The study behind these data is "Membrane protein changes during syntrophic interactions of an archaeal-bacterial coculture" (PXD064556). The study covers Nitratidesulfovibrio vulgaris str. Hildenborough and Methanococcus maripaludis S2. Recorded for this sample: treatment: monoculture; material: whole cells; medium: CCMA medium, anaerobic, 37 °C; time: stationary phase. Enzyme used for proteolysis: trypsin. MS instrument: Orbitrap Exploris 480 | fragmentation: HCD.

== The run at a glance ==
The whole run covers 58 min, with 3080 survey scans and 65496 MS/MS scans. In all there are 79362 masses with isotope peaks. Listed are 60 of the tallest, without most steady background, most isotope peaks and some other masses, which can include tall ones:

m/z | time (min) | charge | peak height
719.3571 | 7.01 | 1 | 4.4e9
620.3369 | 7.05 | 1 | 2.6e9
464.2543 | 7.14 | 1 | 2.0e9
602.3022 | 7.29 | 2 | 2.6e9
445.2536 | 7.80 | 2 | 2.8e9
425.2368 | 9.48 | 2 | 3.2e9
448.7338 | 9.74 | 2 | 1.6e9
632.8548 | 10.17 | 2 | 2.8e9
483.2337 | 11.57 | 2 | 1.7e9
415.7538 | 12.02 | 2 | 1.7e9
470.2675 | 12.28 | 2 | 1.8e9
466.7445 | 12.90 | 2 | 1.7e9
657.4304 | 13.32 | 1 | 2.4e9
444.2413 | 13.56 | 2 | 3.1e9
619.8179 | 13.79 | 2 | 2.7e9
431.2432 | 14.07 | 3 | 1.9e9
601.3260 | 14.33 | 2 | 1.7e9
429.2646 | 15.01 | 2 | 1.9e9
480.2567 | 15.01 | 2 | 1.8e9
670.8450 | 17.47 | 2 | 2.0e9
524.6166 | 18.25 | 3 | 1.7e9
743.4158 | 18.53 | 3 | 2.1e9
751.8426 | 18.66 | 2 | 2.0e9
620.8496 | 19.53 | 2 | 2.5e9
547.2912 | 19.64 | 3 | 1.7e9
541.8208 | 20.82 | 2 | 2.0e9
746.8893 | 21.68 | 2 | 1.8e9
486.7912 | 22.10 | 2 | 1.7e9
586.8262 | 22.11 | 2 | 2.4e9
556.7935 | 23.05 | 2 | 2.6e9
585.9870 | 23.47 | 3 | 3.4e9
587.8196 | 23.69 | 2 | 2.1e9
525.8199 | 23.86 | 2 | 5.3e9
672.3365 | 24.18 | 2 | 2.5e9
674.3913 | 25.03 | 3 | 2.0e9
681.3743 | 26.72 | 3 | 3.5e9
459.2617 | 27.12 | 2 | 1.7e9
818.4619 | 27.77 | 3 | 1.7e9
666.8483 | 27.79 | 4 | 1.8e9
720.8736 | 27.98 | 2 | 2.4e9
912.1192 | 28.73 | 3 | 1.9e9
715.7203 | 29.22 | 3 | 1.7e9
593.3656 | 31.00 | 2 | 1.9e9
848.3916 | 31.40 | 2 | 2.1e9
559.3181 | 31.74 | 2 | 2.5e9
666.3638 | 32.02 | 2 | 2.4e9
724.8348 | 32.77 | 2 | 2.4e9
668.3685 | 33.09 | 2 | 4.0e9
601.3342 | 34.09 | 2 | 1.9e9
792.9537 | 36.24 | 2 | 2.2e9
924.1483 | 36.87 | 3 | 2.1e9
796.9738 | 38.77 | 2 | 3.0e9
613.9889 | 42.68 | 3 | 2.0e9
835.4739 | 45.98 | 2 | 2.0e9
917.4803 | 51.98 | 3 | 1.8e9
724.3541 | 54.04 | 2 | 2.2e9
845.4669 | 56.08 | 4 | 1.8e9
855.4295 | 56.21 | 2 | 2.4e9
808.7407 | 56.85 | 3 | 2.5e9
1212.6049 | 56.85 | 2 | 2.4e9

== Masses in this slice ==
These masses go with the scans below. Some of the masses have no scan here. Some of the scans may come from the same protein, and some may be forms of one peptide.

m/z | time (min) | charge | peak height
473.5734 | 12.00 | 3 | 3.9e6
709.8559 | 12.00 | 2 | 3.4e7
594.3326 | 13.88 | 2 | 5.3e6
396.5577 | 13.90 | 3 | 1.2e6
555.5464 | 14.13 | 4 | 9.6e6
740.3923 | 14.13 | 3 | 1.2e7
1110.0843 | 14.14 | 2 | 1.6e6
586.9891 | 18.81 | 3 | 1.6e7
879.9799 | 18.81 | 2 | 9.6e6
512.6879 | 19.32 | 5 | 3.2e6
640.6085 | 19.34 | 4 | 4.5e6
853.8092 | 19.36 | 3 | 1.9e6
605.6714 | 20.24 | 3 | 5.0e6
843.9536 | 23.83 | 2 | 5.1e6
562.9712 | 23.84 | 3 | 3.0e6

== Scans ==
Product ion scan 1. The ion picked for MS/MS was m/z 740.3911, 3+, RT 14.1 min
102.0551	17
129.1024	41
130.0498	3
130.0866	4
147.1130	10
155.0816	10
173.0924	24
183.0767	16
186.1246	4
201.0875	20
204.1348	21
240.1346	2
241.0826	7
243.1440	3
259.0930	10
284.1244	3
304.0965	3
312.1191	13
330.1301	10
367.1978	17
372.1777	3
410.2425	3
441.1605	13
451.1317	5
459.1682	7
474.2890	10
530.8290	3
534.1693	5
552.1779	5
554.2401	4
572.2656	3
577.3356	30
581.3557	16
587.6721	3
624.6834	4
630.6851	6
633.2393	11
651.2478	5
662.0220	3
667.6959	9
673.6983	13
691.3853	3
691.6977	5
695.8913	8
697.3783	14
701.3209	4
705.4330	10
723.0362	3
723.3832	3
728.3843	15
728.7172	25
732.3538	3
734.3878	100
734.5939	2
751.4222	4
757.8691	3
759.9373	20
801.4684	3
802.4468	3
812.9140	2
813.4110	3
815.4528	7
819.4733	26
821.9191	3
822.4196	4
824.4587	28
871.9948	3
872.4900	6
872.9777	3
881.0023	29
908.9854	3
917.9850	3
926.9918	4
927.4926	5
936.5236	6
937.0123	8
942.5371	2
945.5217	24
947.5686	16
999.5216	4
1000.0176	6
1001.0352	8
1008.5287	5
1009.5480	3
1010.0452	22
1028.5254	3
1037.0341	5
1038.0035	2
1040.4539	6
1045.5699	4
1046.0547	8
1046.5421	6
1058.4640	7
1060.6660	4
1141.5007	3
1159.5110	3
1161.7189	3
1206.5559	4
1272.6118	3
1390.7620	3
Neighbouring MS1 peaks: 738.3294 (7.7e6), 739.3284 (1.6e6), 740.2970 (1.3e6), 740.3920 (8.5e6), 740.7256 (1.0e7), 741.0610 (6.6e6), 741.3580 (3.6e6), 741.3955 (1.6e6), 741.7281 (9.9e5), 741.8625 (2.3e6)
Peaks accounted for: y1 +K = 147.1130 | y2 +G = 204.1348 | y3 +Y = 367.1978 | y5 +PL = 577.3356 | y6 +K = 705.4330 | y7 +N = 819.4733 | y7++ = 410.2425 | y8 +K = 947.5686 | y8++ = 474.2890 | y9 +L = 1060.6660 | y9++ = 530.8290 | y10++ +T = 581.3557 | y12 +ND = 1390.7620 | y12++ = 695.8913 | y13++ +K = 759.9373 | y14++ +E = 824.4587 | y15++ +L = 881.0023 | y16++ +E = 945.5217 | y16+++ = 630.6851 | y17++ +E = 1010.0452 | y17+++ = 673.6983 | y18++ +A = 1045.5699 | y18+++ = 697.3783 | b2 +EA = 201.0875 | b3 +E = 330.1301 | b4 +E = 459.1682 | b5 +L = 572.2656 | b9 = 1058.4640 | b10 +T = 1159.5110 | b11 +L = 1272.6118 | b13++ +KN = 757.8691 | b14++ +K = 821.9191 | b16++ +PL = 926.9918 | b17++ +Y = 1008.5287 | b18++ +G = 1037.0341 | y1-H2O = 129.1024 | y1-NH3 = 130.0866 | y2-H2O = 186.1246 | y7-NH3 = 802.4468 | y13-NH3++ = 751.4222 | y14-H2O++ = 815.4528 | y15-H2O++ = 871.9948 | y15-NH3++ = 872.4900 | y16-H2O++ = 936.5236 | y16-NH3++ = 937.0123 | y17-H2O++ = 1001.0352 | b2-H2O = 183.0767 | b3-H2O = 312.1191 | b4-H2O = 441.1605 | b5-H2O = 554.2401 | b9-H2O = 1040.4539 | b10-H2O = 1141.5007 | b14-H2O++ = 812.9140 | b14-NH3++ = 813.4110 | b16-H2O++ = 917.9850 | b17-H2O++ = 999.5216 | b17-NH3++ = 1000.0176 | b18-NH3++ = 1028.5254 | a1 = 102.0551 | a2 = 173.0924 | parent-H2O+++ = 734.3878 | EE-H2O internal = 241.0826 | KN internal = 243.1440 | EE internal = 259.0930 | EEL internal = 372.1777 | b14++ 13C = 822.4196 | b16++ 13C = 927.4926
Call: EAEELEKNDTLKNKPLYGK (confident, 99%)

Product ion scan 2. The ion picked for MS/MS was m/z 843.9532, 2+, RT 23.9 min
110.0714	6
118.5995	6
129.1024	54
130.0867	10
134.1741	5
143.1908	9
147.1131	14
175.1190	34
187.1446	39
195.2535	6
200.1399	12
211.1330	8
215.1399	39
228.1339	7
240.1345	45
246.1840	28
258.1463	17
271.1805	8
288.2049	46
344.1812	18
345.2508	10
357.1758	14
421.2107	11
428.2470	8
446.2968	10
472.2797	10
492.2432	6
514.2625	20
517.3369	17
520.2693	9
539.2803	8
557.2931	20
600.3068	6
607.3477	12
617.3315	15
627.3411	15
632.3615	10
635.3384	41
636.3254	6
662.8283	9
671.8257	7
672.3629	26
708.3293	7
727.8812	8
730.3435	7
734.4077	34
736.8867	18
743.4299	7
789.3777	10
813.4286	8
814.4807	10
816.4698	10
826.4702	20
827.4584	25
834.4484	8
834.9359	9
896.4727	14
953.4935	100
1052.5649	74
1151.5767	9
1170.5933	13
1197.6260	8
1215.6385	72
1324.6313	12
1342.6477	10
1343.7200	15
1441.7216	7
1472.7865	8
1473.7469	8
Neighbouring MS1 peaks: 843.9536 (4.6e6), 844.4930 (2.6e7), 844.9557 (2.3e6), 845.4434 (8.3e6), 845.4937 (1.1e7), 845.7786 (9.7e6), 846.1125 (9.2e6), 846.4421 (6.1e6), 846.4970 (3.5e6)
Peaks accounted for: y1 +K = 147.1131 | y2 +V = 246.1840 | y3 +V = 345.2508 | y4 +T = 446.2968 | y5 +A = 517.3369 | y6 +D = 632.3615 | y8 +TY = 896.4727 | y9 +G = 953.4935 | y10 +V = 1052.5649 | y11 +Y = 1215.6385 | y12 +K = 1343.7200 | y12++ = 672.3629 | y13++ +E = 736.8867 | b2 +TL = 215.1399 | b3 +E = 344.1812 | b4 +K = 472.2797 | b5 +Y = 635.3384 | b6 +V = 734.4077 | b12 = 1342.6477 | b12++ = 671.8257 | b13 +V = 1441.7216 | y1-H2O = 129.1024 | y1-NH3 = 130.0867 | y11-H2O = 1197.6260 | y13-H2O++ = 727.8812 | b5-H2O = 617.3315 | b12-H2O = 1324.6313 | b12-H2O++ = 662.8283 | a2 = 187.1446 | a5 = 607.3477 | parent-H2O++ = 834.9359 | EK-H2O internal = 240.1345 | EK internal = 258.1463 | EKY internal = 421.2107
Call: TLEKYVGTYDATVVK (confident, 99%)

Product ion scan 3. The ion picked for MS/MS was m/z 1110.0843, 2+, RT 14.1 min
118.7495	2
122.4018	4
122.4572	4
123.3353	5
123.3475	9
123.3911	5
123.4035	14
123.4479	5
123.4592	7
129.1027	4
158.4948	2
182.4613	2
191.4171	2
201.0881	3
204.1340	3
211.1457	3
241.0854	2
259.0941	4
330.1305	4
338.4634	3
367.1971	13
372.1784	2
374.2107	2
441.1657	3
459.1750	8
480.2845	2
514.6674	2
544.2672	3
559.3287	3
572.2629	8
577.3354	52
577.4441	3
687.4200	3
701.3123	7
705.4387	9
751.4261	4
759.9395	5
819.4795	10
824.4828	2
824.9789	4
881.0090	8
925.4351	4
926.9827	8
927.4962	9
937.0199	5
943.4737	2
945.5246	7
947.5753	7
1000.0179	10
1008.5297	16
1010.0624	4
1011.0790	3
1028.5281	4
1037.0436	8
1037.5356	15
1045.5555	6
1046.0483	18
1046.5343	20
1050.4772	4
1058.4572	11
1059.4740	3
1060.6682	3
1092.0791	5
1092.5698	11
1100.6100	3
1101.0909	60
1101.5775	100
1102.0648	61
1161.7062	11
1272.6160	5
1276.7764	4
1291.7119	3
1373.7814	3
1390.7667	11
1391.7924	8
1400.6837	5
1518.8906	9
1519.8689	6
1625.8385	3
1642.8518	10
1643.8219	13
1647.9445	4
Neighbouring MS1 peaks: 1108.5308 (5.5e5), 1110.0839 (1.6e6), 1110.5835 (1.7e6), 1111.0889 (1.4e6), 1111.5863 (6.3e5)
The same neutral mass as scan 1, in a different charge state and at about the same time. Recurring here: scan 1's y8, y9, y12, y13++, y15++, y16++, y17++ and y18++.
Peaks accounted for: y2 +GK = 204.1340 | y3 +Y = 367.1971 | y4 +L = 480.2845 | y5 +P = 577.3354 | y6 +K = 705.4387 | y7 +N = 819.4795 | y8 +K = 947.5753 | y9 +L = 1060.6682 | y10 +T = 1161.7062 | y12 +ND = 1390.7667 | y13 +K = 1518.8906 | y13++ = 759.9395 | y14 +E = 1647.9445 | y15++ +L = 881.0090 | y16++ +E = 945.5246 | y17++ +E = 1010.0624 | y18++ +A = 1045.5555 | b2 +EA = 201.0881 | b3 +E = 330.1305 | b4 +E = 459.1750 | b5 +L = 572.2629 | b6 +E = 701.3123 | b9 +KND = 1058.4572 | b11 +TL = 1272.6160 | b12 +K = 1400.6837 | b14 +NK = 1642.8518 | b16++ +PL = 926.9827 | b17++ +Y = 1008.5297 | b18++ +G = 1037.0436 | y1-H2O = 129.1027 | y13-NH3++ = 751.4261 | y16-NH3++ = 937.0199 | b4-H2O = 441.1657 | b8-H2O = 925.4351 | b14-NH3 = 1625.8385 | b17-NH3++ = 1000.0179 | b18-NH3++ = 1028.5281 | a5 = 544.2672 | parent-H2O++ = 1101.0909 | parent-NH3++ = 1101.5775 | PL internal = 211.1457 | EE-H2O internal = 241.0854 | EE internal = 259.0941 | EEL internal = 372.1784 | PLY internal = 374.2107
Call: EAEELEKNDTLKNKPLYGK (confident, 99%)

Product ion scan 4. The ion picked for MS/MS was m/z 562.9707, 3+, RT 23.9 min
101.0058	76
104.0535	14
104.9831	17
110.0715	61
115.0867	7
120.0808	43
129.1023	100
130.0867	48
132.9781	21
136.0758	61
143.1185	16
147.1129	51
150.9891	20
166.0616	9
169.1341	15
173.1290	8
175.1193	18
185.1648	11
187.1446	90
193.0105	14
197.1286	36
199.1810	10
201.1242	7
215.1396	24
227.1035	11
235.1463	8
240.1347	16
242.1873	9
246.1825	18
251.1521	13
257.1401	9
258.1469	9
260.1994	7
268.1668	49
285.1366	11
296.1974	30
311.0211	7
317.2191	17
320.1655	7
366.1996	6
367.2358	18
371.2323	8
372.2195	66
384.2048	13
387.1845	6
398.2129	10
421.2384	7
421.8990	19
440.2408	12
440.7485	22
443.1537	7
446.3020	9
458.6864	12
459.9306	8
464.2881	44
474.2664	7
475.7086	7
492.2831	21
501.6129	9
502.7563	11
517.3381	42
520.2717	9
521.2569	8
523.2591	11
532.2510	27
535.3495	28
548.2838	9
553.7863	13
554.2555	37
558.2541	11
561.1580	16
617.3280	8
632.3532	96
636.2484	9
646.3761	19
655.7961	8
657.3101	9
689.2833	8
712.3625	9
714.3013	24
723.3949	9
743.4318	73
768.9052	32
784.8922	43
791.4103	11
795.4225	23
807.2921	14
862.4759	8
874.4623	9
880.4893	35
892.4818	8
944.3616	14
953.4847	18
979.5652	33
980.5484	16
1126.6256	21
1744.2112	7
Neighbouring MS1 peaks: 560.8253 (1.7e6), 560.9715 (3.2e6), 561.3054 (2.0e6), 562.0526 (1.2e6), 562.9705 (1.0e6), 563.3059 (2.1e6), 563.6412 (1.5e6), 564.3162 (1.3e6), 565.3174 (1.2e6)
Same neutral mass as scan 2, in a different charge state and at about the same time. Recurring here: that scan's b2, y1, y2, y4, y5, y6 and y9.
Peaks accounted for: y1 +K = 147.1129 | y2 +V = 246.1825 | y3++ +V = 173.1290 | y4 +T = 446.3020 | y5 +A = 517.3381 | y6 +D = 632.3532 | y7 +Y = 795.4225 | y7++ = 398.2129 | y9 +GT = 953.4847 | b2 +TL = 215.1396 | b8 = 892.4818 | y1-H2O = 129.1023 | y1-NH3 = 130.0867 | b2-H2O = 197.1286 | b5-H2O = 617.3280 | b8-H2O = 874.4623 | b13-H2O++ = 712.3625 | a2 = 187.1446 | VGT-H2O internal = 240.1347 | VGT internal = 258.1469 | LEK internal = 371.2323 | imm Y = 136.0758
Call: TLEKYVGTYDATVVK (confident, 99%)

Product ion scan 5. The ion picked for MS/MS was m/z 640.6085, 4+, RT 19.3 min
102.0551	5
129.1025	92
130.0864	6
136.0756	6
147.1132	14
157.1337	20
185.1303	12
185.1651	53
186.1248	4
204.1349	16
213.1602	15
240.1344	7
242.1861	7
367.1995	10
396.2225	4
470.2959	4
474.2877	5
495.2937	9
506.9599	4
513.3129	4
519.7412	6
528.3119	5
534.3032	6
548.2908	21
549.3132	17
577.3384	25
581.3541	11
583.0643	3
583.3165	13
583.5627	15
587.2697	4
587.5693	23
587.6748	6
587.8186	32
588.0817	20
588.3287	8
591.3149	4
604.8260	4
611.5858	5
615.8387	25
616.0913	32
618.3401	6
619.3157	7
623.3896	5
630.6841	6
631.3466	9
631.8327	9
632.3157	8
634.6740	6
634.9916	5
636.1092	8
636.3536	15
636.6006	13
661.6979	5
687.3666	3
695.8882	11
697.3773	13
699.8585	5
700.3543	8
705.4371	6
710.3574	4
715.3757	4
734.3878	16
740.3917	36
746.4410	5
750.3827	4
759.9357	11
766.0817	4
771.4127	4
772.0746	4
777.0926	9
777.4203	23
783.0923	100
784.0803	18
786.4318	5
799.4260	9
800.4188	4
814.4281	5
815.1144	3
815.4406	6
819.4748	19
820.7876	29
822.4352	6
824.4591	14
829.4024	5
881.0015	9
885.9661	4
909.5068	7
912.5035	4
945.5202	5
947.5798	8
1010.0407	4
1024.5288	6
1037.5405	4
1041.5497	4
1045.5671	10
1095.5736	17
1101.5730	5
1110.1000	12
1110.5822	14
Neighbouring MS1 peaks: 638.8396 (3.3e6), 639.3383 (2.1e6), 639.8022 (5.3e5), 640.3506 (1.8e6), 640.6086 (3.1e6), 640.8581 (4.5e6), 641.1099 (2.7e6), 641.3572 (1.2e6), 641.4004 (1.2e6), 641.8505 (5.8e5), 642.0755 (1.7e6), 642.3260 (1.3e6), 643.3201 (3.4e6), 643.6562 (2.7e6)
Against scan 3, this peptide measures about 340.25 Da heavier. The peaks in common include that scan's y6, y7, y8, y13++, y15++, y16++, y17++ and y18++. Shifted by that mass: scan 3's b4 to 799.4260 (b7 here), b5 to 912.5035 (b8 here), b6 to 1041.5497 (b9 here).
Peaks accounted for: y1 +K = 147.1132 | y2 +G = 204.1349 | y3 +Y = 367.1995 | y5 +PL = 577.3384 | y6 +K = 705.4371 | y7 +N = 819.4748 | y8 +K = 947.5798 | y8++ = 474.2877 | y10++ +TL = 581.3541 | y12++ +ND = 695.8882 | y13++ +K = 759.9357 | y13+++ = 506.9599 | y14++ +E = 824.4591 | y15++ +L = 881.0015 | y15+++ = 587.6748 | y16++ +E = 945.5202 | y16+++ = 630.6841 | y17++ +E = 1010.0407 | y18++ +A = 1045.5671 | y18+++ = 697.3773 | y19++ +E = 1110.1000 | y19+++ = 740.3917 | y20+++ +K = 783.0923 | y20++++ = 587.5693 | y21+++ +L = 820.7876 | y21++++ = 615.8387 | b2 +VL = 213.1602 | b4 +KE = 470.2959 | b7 +AEE = 799.4260 | b8 +L = 912.5035 | b9 +E = 1041.5497 | b12++ +KND = 699.8585 | b13++ +T = 750.3827 | b17+++ = 661.6979 | y1-H2O = 129.1025 | y1-NH3 = 130.0864 | y2-H2O = 186.1248 | y12-NH3++ = 687.3666 | y14-H2O++ = 815.4406 | y19-NH3++ = 1101.5730 | b9-NH3 = 1024.5288 | a2 = 185.1651 | parent-H2O++++ = 636.1092 | parent-NH3++++ = 636.3536 | LK internal = 242.1861 | imm E = 102.0551 | imm Y = 136.0756 | y20++++ 13C = 587.8186 | y21++++ 13C = 616.0913 | parent-NH3++++ 13C = 636.6006 | b12++ 13C = 700.3543
Call: VLKEAEELEKNDTLKNKPLYGK (confident, 99%)

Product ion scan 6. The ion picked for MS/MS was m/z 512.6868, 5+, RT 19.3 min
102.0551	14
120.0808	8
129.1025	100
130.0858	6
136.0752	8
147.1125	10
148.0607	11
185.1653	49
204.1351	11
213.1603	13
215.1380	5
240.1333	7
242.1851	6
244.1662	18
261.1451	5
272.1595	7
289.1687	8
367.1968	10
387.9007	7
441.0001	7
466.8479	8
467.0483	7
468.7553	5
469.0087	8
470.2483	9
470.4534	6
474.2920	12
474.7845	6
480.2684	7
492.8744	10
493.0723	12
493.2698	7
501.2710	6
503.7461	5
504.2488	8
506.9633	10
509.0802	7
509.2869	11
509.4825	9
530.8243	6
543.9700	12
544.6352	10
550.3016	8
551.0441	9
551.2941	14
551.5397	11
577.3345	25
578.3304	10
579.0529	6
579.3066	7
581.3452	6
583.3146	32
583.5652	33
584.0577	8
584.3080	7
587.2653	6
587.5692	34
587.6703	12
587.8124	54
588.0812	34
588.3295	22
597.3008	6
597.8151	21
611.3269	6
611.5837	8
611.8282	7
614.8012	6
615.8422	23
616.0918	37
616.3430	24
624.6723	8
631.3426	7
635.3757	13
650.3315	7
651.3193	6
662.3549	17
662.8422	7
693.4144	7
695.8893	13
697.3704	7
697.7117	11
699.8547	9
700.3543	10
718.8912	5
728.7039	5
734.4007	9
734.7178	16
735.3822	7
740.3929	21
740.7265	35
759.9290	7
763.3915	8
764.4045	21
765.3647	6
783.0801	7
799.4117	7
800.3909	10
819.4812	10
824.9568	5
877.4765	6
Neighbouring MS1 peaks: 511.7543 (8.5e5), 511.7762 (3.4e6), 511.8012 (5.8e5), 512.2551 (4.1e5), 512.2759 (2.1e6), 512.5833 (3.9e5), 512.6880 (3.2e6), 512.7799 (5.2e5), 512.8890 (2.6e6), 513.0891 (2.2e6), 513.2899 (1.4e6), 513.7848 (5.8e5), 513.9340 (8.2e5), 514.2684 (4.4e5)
Same neutral mass as scan 5, at another charge and at about the same time. Recurring here: that scan's y10++, y12++, y13++, y13+++, y15+++, y18+++, y19+++ and y20+++.
Peaks accounted for: y1 +K = 147.1125 | y2 +G = 204.1351 | y3 +Y = 367.1968 | y5 +PL = 577.3345 | y5++ = 289.1687 | y7 +NK = 819.4812 | y8++ +K = 474.2920 | y9++ +L = 530.8243 | y10++ +T = 581.3452 | y10+++ = 387.9007 | y12++ +ND = 695.8893 | y13++ +K = 759.9290 | y13+++ = 506.9633 | y15+++ +LE = 587.6703 | y18+++ +AEE = 697.3704 | y19+++ +E = 740.3929 | y20+++ +K = 783.0801 | y21^5 +L = 492.8744 | b2 +VL = 213.1603 | b7 = 799.4117 | b12++ = 699.8547 | y1-H2O = 129.1025 | y1-NH3 = 130.0858 | a2 = 185.1653 | parent-H2O^5 = 509.0802 | parent-NH3^5 = 509.2869 | imm E = 102.0551 | imm Y = 136.0752 | y21^5 13C = 493.0723 | y21^5 13C2 = 493.2698 | b12++ 13C = 700.3543 | y19+++ 13C = 740.7265
Call: VLKEAEELEKNDTLKNKPLYGK (confident, 99%)

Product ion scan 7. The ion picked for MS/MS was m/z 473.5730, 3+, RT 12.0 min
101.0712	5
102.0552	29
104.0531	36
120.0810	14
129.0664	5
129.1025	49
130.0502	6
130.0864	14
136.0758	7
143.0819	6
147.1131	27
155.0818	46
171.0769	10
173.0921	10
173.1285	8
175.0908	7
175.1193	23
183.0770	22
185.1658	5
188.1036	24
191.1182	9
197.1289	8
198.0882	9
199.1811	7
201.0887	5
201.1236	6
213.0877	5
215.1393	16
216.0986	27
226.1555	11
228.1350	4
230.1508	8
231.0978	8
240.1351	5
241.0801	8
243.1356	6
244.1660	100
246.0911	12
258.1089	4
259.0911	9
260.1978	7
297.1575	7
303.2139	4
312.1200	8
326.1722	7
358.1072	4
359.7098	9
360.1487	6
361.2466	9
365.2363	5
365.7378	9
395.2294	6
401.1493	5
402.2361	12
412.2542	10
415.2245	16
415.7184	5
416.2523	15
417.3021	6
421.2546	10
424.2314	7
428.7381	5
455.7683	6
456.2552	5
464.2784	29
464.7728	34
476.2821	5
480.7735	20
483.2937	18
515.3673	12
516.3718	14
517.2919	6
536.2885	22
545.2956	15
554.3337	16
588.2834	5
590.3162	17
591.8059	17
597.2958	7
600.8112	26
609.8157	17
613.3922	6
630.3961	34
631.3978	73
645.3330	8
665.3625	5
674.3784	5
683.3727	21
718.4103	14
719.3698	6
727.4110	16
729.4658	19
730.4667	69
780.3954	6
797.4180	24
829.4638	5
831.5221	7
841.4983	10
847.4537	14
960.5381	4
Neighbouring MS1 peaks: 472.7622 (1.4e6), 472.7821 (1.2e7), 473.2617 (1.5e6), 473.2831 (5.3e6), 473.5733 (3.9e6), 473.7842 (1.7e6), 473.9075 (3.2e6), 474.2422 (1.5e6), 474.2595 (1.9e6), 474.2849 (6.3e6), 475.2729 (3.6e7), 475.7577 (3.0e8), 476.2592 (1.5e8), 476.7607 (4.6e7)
Against scan 1, this peptide measures about 800.45 Da lighter. Shared peaks include that scan's b2 and y1. Shifted by that mass, divided by the ion's charge: that scan's y12 to 590.3162 (y5 here), y13++ to 359.7098 (y6++ here), y14++ to 424.2314 (y7++ here), y15++ to 480.7735 (y8++ here), y16++ to 545.2956 (y9++ here).
Peaks accounted for: y1 +K = 147.1131 | y2 +L = 260.1978 | y3 +T = 361.2466 | y5 +ND = 590.3162 | y6 +K = 718.4103 | y6++ = 359.7098 | y7 +E = 847.4537 | y7++ = 424.2314 | y8 +L = 960.5381 | y8++ = 480.7735 | y9++ +E = 545.2956 | y10++ +E = 609.8157 | y11++ +A = 645.3330 | b2 +EA = 201.0887 | y1-H2O = 129.1025 | y1-NH3 = 130.0864 | y7-H2O++ = 415.2245 | y7-NH3++ = 415.7184 | y9-H2O++ = 536.2885 | y10-H2O++ = 600.8112 | b2-H2O = 183.0770 | b3-H2O = 312.1200 | a1 = 102.0552 | a2 = 173.0921
Call: EAEELEKNDTLK (confident, 99%)

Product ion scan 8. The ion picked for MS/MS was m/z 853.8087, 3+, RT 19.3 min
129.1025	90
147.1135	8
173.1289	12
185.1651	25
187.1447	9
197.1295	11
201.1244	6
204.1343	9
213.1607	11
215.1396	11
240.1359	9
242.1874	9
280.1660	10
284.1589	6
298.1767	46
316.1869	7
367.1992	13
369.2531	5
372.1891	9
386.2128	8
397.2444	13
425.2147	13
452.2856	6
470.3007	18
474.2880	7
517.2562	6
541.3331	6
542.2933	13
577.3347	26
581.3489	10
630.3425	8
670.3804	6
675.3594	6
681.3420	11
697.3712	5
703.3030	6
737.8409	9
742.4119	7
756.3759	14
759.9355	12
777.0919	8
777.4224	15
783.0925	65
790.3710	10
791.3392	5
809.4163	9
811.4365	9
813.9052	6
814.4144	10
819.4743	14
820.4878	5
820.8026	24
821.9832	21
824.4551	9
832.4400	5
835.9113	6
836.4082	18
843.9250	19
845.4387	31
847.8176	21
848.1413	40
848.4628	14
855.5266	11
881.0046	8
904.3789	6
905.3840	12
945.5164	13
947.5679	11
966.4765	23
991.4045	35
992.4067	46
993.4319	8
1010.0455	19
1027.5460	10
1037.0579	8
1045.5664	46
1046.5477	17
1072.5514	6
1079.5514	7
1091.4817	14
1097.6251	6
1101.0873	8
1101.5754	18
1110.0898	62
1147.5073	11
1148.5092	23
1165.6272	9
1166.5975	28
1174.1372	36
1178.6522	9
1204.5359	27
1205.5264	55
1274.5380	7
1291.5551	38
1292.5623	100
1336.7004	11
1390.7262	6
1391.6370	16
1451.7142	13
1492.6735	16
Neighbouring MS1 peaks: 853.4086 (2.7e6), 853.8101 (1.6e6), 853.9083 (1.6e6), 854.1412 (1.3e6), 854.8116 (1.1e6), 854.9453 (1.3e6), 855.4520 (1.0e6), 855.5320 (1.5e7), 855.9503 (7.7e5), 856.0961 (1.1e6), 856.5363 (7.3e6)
The same neutral mass as scan 5, at another charge and at about the same time. Shared peaks include that scan's y13++, y14++, y15++, y16++, y17++, y18++, y19++ and y20+++.
Peaks accounted for: y1 +K = 147.1135 | y2 +G = 204.1343 | y3 +Y = 367.1992 | y5 +PL = 577.3347 | y7 +NK = 819.4743 | y8 +K = 947.5679 | y8++ = 474.2880 | y10++ +TL = 581.3489 | y13++ +KND = 759.9355 | y14++ +E = 824.4551 | y15++ +L = 881.0046 | y16++ +E = 945.5164 | y17++ +E = 1010.0455 | y18++ +A = 1045.5664 | y19++ +E = 1110.0898 | y20++ +K = 1174.1372 | y20+++ = 783.0925 | b2 +VL = 213.1607 | b4 +KE = 470.3007 | b5 +A = 541.3331 | b6 +E = 670.3804 | b20++ = 1178.6522 | y1-H2O = 129.1025 | y11-NH3++ = 630.3425 | y18-NH3++ = 1037.0579 | y19-H2O++ = 1101.0873 | y19-NH3++ = 1101.5754 | y20-NH3++ = 1165.6272 | b4-H2O = 452.2856 | a2 = 185.1651 | parent-H2O+++ = 847.8176 | parent-NH3+++ = 848.1413
Call: VLKEAEELEKNDTLKNKPLYGK (confident, 99%)
Likely interfering peptide: KQDGISLGLDSGSTTTK, 2+, precursor 854.45. Ions: b3 = 372.1891 | b5 = 542.2933 | y7 = 681.3420 | b7 = 742.4119 | y10 = 966.4765 | b10 = 1027.5460 | y12 = 1166.5975 | y14 = 1336.7004

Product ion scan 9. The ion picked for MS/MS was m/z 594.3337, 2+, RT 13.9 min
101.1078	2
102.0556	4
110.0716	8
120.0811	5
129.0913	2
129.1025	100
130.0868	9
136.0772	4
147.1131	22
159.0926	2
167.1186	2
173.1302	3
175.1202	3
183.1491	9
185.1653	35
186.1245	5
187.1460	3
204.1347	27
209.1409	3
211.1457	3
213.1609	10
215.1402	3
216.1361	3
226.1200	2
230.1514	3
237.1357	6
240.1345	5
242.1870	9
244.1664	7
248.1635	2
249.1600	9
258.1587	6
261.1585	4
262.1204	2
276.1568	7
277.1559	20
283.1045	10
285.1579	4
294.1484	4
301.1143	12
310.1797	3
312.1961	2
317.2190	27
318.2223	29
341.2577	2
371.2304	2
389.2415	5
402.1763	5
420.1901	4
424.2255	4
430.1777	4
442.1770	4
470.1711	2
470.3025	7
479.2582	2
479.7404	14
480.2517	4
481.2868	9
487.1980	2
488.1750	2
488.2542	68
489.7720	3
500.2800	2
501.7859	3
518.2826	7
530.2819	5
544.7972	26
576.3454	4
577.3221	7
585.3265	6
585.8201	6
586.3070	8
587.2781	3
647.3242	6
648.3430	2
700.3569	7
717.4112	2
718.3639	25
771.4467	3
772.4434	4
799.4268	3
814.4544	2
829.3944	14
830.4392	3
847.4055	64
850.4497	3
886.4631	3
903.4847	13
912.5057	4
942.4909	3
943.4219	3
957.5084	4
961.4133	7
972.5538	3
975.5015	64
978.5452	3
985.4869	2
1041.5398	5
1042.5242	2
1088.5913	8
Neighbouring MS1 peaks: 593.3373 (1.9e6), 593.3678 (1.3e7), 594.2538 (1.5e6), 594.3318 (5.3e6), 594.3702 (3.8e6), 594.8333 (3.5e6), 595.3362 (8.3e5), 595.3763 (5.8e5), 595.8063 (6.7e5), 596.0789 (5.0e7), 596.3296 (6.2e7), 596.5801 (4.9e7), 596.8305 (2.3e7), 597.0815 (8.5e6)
Relative to scan 6, this peptide measures about 1371.74 Da lighter. Shared peaks include scan 6's b2, b7 and y1.
Peaks accounted for: y1 +K = 147.1131 | y2 +E = 276.1568 | y3 +L = 389.2415 | y4 +E = 518.2826 | y5 +E = 647.3242 | y6 +A = 718.3639 | y7 +E = 847.4055 | y8 +K = 975.5015 | y8++ = 488.2542 | y9 +L = 1088.5913 | y9++ = 544.7972 | b2 +VL = 213.1609 | b3 +K = 341.2577 | b4 +E = 470.3025 | b7 +AEE = 799.4268 | b8 +L = 912.5057 | b9 +E = 1041.5398 | y1-H2O = 129.1025 | y1-NH3 = 130.0868 | y3-H2O = 371.2304 | y4-H2O = 500.2800 | y6-H2O = 700.3569 | y7-H2O = 829.3944 | y8-NH3++ = 479.7404 | a2 = 185.1653 | parent-H2O++ = 585.3265 | parent-NH3++ = 585.8201 | LK internal = 242.1870 | imm K = 101.1078 | imm E = 102.0556
Call: VLKEAEELEK (confident, 99%)

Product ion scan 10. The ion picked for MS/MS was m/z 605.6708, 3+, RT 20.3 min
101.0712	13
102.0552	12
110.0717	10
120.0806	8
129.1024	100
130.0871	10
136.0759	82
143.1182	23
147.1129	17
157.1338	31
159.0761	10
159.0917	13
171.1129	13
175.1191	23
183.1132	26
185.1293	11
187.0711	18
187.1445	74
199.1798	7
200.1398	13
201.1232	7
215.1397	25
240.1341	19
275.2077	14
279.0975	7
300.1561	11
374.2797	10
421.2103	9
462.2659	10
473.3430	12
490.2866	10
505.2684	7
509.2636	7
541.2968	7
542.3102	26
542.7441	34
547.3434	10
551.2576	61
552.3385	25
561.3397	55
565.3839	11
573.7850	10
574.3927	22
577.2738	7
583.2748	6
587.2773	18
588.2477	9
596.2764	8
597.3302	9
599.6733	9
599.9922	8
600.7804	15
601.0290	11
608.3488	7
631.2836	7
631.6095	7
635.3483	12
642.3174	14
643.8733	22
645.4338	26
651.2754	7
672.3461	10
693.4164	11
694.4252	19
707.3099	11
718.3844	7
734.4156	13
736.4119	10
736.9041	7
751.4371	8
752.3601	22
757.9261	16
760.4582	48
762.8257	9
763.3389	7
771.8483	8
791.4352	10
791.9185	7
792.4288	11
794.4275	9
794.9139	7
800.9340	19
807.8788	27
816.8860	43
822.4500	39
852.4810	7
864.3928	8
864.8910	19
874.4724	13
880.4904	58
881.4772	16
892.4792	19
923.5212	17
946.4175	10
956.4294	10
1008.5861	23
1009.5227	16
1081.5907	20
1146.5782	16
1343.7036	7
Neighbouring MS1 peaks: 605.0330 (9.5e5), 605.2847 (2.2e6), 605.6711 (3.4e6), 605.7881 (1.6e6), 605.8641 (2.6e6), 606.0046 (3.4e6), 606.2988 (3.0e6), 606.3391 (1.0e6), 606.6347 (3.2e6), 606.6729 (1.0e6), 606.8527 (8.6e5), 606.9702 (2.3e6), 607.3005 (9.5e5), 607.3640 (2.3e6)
Against scan 2, the neutral mass is about 128.10 Da heavier. Shared peaks include scan 2's b2, b5, b6 and y1. Moved by the same mass: scan 2's y2 to 374.2797 (y3 here), y3 to 473.3430 (y4 here), y4 to 574.3927 (y5 here), y5 to 645.4338 (y6 here), y6 to 760.4582 (y7 here).
Peaks accounted for: y1 +K = 147.1129 | y2 +K = 275.2077 | y3 +V = 374.2797 | y4 +V = 473.3430 | y5 +T = 574.3927 | y6 +A = 645.4338 | y7 +D = 760.4582 | y8 +Y = 923.5212 | y8++ = 462.2659 | y10 +GT = 1081.5907 | y10++ = 541.2968 | y13++ +KYV = 736.4119 | y14++ +E = 800.9340 | b2 +TL = 215.1397 | b5 +EKY = 635.3483 | b6 +V = 734.4156 | b7 +G = 791.4352 | b8 +T = 892.4792 | y1-H2O = 129.1024 | y1-NH3 = 130.0871 | y14-H2O++ = 791.9185 | y14-NH3++ = 792.4288 | b8-H2O = 874.4724 | b10-NH3++ = 577.2738 | a2 = 187.1445 | parent-H2O+++ = 599.6733 | parent-NH3+++ = 599.9922 | EKY internal = 421.2103 | imm E = 102.0552 | imm Y = 136.0759
Call: TLEKYVGTYDATVVKK (confident, 99%)

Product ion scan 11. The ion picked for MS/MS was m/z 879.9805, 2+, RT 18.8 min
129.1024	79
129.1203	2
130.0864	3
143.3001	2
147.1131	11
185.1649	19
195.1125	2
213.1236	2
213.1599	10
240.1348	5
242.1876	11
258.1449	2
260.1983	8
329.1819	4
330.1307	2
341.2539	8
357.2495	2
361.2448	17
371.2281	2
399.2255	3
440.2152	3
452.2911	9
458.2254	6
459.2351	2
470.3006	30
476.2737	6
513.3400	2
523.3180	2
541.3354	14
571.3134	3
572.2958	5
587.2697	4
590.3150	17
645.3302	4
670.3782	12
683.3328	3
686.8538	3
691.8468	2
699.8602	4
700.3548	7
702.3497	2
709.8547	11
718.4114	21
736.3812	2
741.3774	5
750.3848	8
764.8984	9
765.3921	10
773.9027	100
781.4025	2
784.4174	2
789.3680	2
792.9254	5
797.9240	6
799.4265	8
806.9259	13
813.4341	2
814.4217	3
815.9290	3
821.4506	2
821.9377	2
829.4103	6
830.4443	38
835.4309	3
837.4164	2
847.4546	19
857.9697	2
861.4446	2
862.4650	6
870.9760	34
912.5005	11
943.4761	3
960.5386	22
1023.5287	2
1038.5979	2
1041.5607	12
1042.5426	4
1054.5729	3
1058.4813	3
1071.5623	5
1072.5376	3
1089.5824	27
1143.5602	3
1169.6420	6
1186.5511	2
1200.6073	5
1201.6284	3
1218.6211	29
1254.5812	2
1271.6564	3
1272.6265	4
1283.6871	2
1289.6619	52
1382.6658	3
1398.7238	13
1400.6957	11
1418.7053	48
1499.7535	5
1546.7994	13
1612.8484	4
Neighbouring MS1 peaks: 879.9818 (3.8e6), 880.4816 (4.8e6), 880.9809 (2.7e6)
Against scan 7, this peptide measures about 340.25 Da heavier. Shared peaks include that scan's y1, y2, y3, y5, y6, y7, y8 and y11++. Shifted by that mass: scan 7's b2 to 541.3354 (b5 here).
Peaks accounted for: y1 +K = 147.1131 | y2 +L = 260.1983 | y3 +T = 361.2448 | y4 +D = 476.2737 | y5 +N = 590.3150 | y6 +K = 718.4114 | y7 +E = 847.4546 | y8 +L = 960.5386 | y9 +E = 1089.5824 | y10 +E = 1218.6211 | y11 +A = 1289.6619 | y11++ = 645.3302 | y12 +E = 1418.7053 | y12++ = 709.8547 | y13 +K = 1546.7994 | y13++ = 773.9027 | y14++ +L = 830.4443 | b2 +VL = 213.1599 | b3 +K = 341.2539 | b4 +E = 470.3006 | b5 +A = 541.3354 | b6 +E = 670.3782 | b7 +E = 799.4265 | b8 +L = 912.5005 | b10 +EK = 1169.6420 | b11 +N = 1283.6871 | b12 +D = 1398.7238 | b12++ = 699.8602 | b13 +T = 1499.7535 | b13++ = 750.3848 | b14 +L = 1612.8484 | b14++ = 806.9259 | y1-H2O = 129.1024 | y1-NH3 = 130.0864 | y2-H2O = 242.1876 | y9-H2O = 1071.5623 | y10-H2O = 1200.6073 | y11-H2O = 1271.6564 | y11-NH3 = 1272.6265 | y12-H2O = 1400.6957 | y13-H2O++ = 764.8984 | y13-NH3++ = 765.3921 | y14-NH3++ = 821.9377 | b4-H2O = 452.2911 | b9-H2O = 1023.5287 | b13-H2O++ = 741.3774 | b14-H2O++ = 797.9240 | a2 = 185.1649 | a5 = 513.3400 | parent-H2O++ = 870.9760 | KE-H2O internal = 240.1348 | KE internal = 258.1449 | KEA internal = 329.1819 | EAE internal = 330.1307 | LKE internal = 371.2281 | KEAE internal = 458.2254
Call: VLKEAEELEKNDTLK (confident, 99%)

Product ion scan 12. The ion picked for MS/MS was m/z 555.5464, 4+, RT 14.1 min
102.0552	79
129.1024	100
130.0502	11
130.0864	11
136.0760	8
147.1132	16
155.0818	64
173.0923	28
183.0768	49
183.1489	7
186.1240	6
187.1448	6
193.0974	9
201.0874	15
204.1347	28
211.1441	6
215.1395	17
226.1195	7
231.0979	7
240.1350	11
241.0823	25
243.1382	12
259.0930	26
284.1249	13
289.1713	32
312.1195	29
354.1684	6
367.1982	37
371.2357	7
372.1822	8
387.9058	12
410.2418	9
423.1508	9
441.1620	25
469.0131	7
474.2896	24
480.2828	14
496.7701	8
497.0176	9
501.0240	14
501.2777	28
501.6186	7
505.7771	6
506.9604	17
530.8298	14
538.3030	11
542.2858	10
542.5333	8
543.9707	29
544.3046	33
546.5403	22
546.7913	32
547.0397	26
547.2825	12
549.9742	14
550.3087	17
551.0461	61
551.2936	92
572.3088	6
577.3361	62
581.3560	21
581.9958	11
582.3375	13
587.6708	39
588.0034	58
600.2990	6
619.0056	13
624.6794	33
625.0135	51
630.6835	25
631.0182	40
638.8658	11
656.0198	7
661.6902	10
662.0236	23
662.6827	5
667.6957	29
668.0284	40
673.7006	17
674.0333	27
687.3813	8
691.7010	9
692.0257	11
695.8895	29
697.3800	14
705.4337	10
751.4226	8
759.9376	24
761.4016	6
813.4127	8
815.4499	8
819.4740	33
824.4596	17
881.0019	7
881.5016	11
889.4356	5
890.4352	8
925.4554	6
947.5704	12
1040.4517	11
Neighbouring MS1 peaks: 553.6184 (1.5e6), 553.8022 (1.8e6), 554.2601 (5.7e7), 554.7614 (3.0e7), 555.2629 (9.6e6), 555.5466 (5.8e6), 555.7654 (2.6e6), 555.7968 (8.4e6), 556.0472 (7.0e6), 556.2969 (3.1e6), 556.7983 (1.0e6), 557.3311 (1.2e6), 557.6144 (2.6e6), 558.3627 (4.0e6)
The same neutral mass as scan 3, in a different charge state and at about the same time. Recurring here: scan 3's y3, y4, y5, y6, y7, y8, y13++ and y15++.
Peaks accounted for: y1 +K = 147.1132 | y2 +G = 204.1347 | y3 +Y = 367.1982 | y4 +L = 480.2828 | y5 +P = 577.3361 | y5++ = 289.1713 | y6 +K = 705.4337 | y7 +N = 819.4740 | y7++ = 410.2418 | y8 +K = 947.5704 | y8++ = 474.2896 | y9++ +L = 530.8298 | y10++ +T = 581.3560 | y10+++ = 387.9058 | y11++ +D = 638.8658 | y12++ +N = 695.8895 | y13++ +K = 759.9376 | y13+++ = 506.9604 | y14++ +E = 824.4596 | y14+++ = 549.9742 | y15++ +L = 881.0019 | y15+++ = 587.6708 | y16+++ +E = 630.6835 | y17+++ +E = 673.7006 | y18+++ +A = 697.3800 | b2 +EA = 201.0874 | y1-H2O = 129.1024 | y1-NH3 = 130.0864 | y2-H2O = 186.1240 | y12-NH3++ = 687.3813 | y13-NH3++ = 751.4226 | y14-H2O++ = 815.4499 | b2-H2O = 183.0768 | b3-H2O = 312.1195 | b4-H2O = 441.1620 | b9-H2O = 1040.4517 | b14-NH3++ = 813.4127 | a1 = 102.0552 | a2 = 173.0923 | parent-H2O++++ = 551.0461 | parent-NH3++++ = 551.2936 | PL-CO internal = 183.1489 | TL-CO internal = 187.1448 | PL internal = 211.1441 | TL internal = 215.1395 | EE-CO internal = 231.0979 | EE-H2O internal = 241.0823 | EE internal = 259.0930 | imm Y = 136.0760 | y14+++ 13C = 550.3087 | y15+++ 13C = 588.0034 | y16+++ 13C = 631.0182 | y17+++ 13C = 674.0333 | y15++ 13C = 881.5016
Call: EAEELEKNDTLKNKPLYGK (confident, 99%)

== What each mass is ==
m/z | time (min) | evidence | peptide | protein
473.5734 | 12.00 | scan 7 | EAEELEKNDTLK | gatA
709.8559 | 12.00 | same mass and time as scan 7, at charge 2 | EAEELEKNDTLK | gatA
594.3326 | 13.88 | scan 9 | VLKEAEELEK | gatA
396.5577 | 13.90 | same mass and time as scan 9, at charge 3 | VLKEAEELEK | gatA
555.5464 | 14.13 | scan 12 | EAEELEKNDTLKNKPLYGK | gatA
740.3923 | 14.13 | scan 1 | EAEELEKNDTLKNKPLYGK | gatA
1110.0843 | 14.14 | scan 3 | EAEELEKNDTLKNKPLYGK | gatA
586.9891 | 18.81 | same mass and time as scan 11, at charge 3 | VLKEAEELEKNDTLK | gatA
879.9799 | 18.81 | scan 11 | VLKEAEELEKNDTLK | gatA
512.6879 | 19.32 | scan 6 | VLKEAEELEKNDTLKNKPLYGK | gatA
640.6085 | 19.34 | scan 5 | VLKEAEELEKNDTLKNKPLYGK | gatA
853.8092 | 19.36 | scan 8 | VLKEAEELEKNDTLKNKPLYGK | gatA
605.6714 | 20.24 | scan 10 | TLEKYVGTYDATVVKK | gatA
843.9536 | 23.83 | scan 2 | TLEKYVGTYDATVVK | gatA
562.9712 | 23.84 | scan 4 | TLEKYVGTYDATVVK | gatA

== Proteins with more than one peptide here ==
- Scans 1, 2, 3, 4, 5, 6, 7, 8, 9, 10, 11 and 12: 7 peptides of Glutamyl-tRNA(Gln) amidotransferase subunit A (gatA, Q6LX43). These scans cover residues 29-50 and 71-86 of its 431 residues.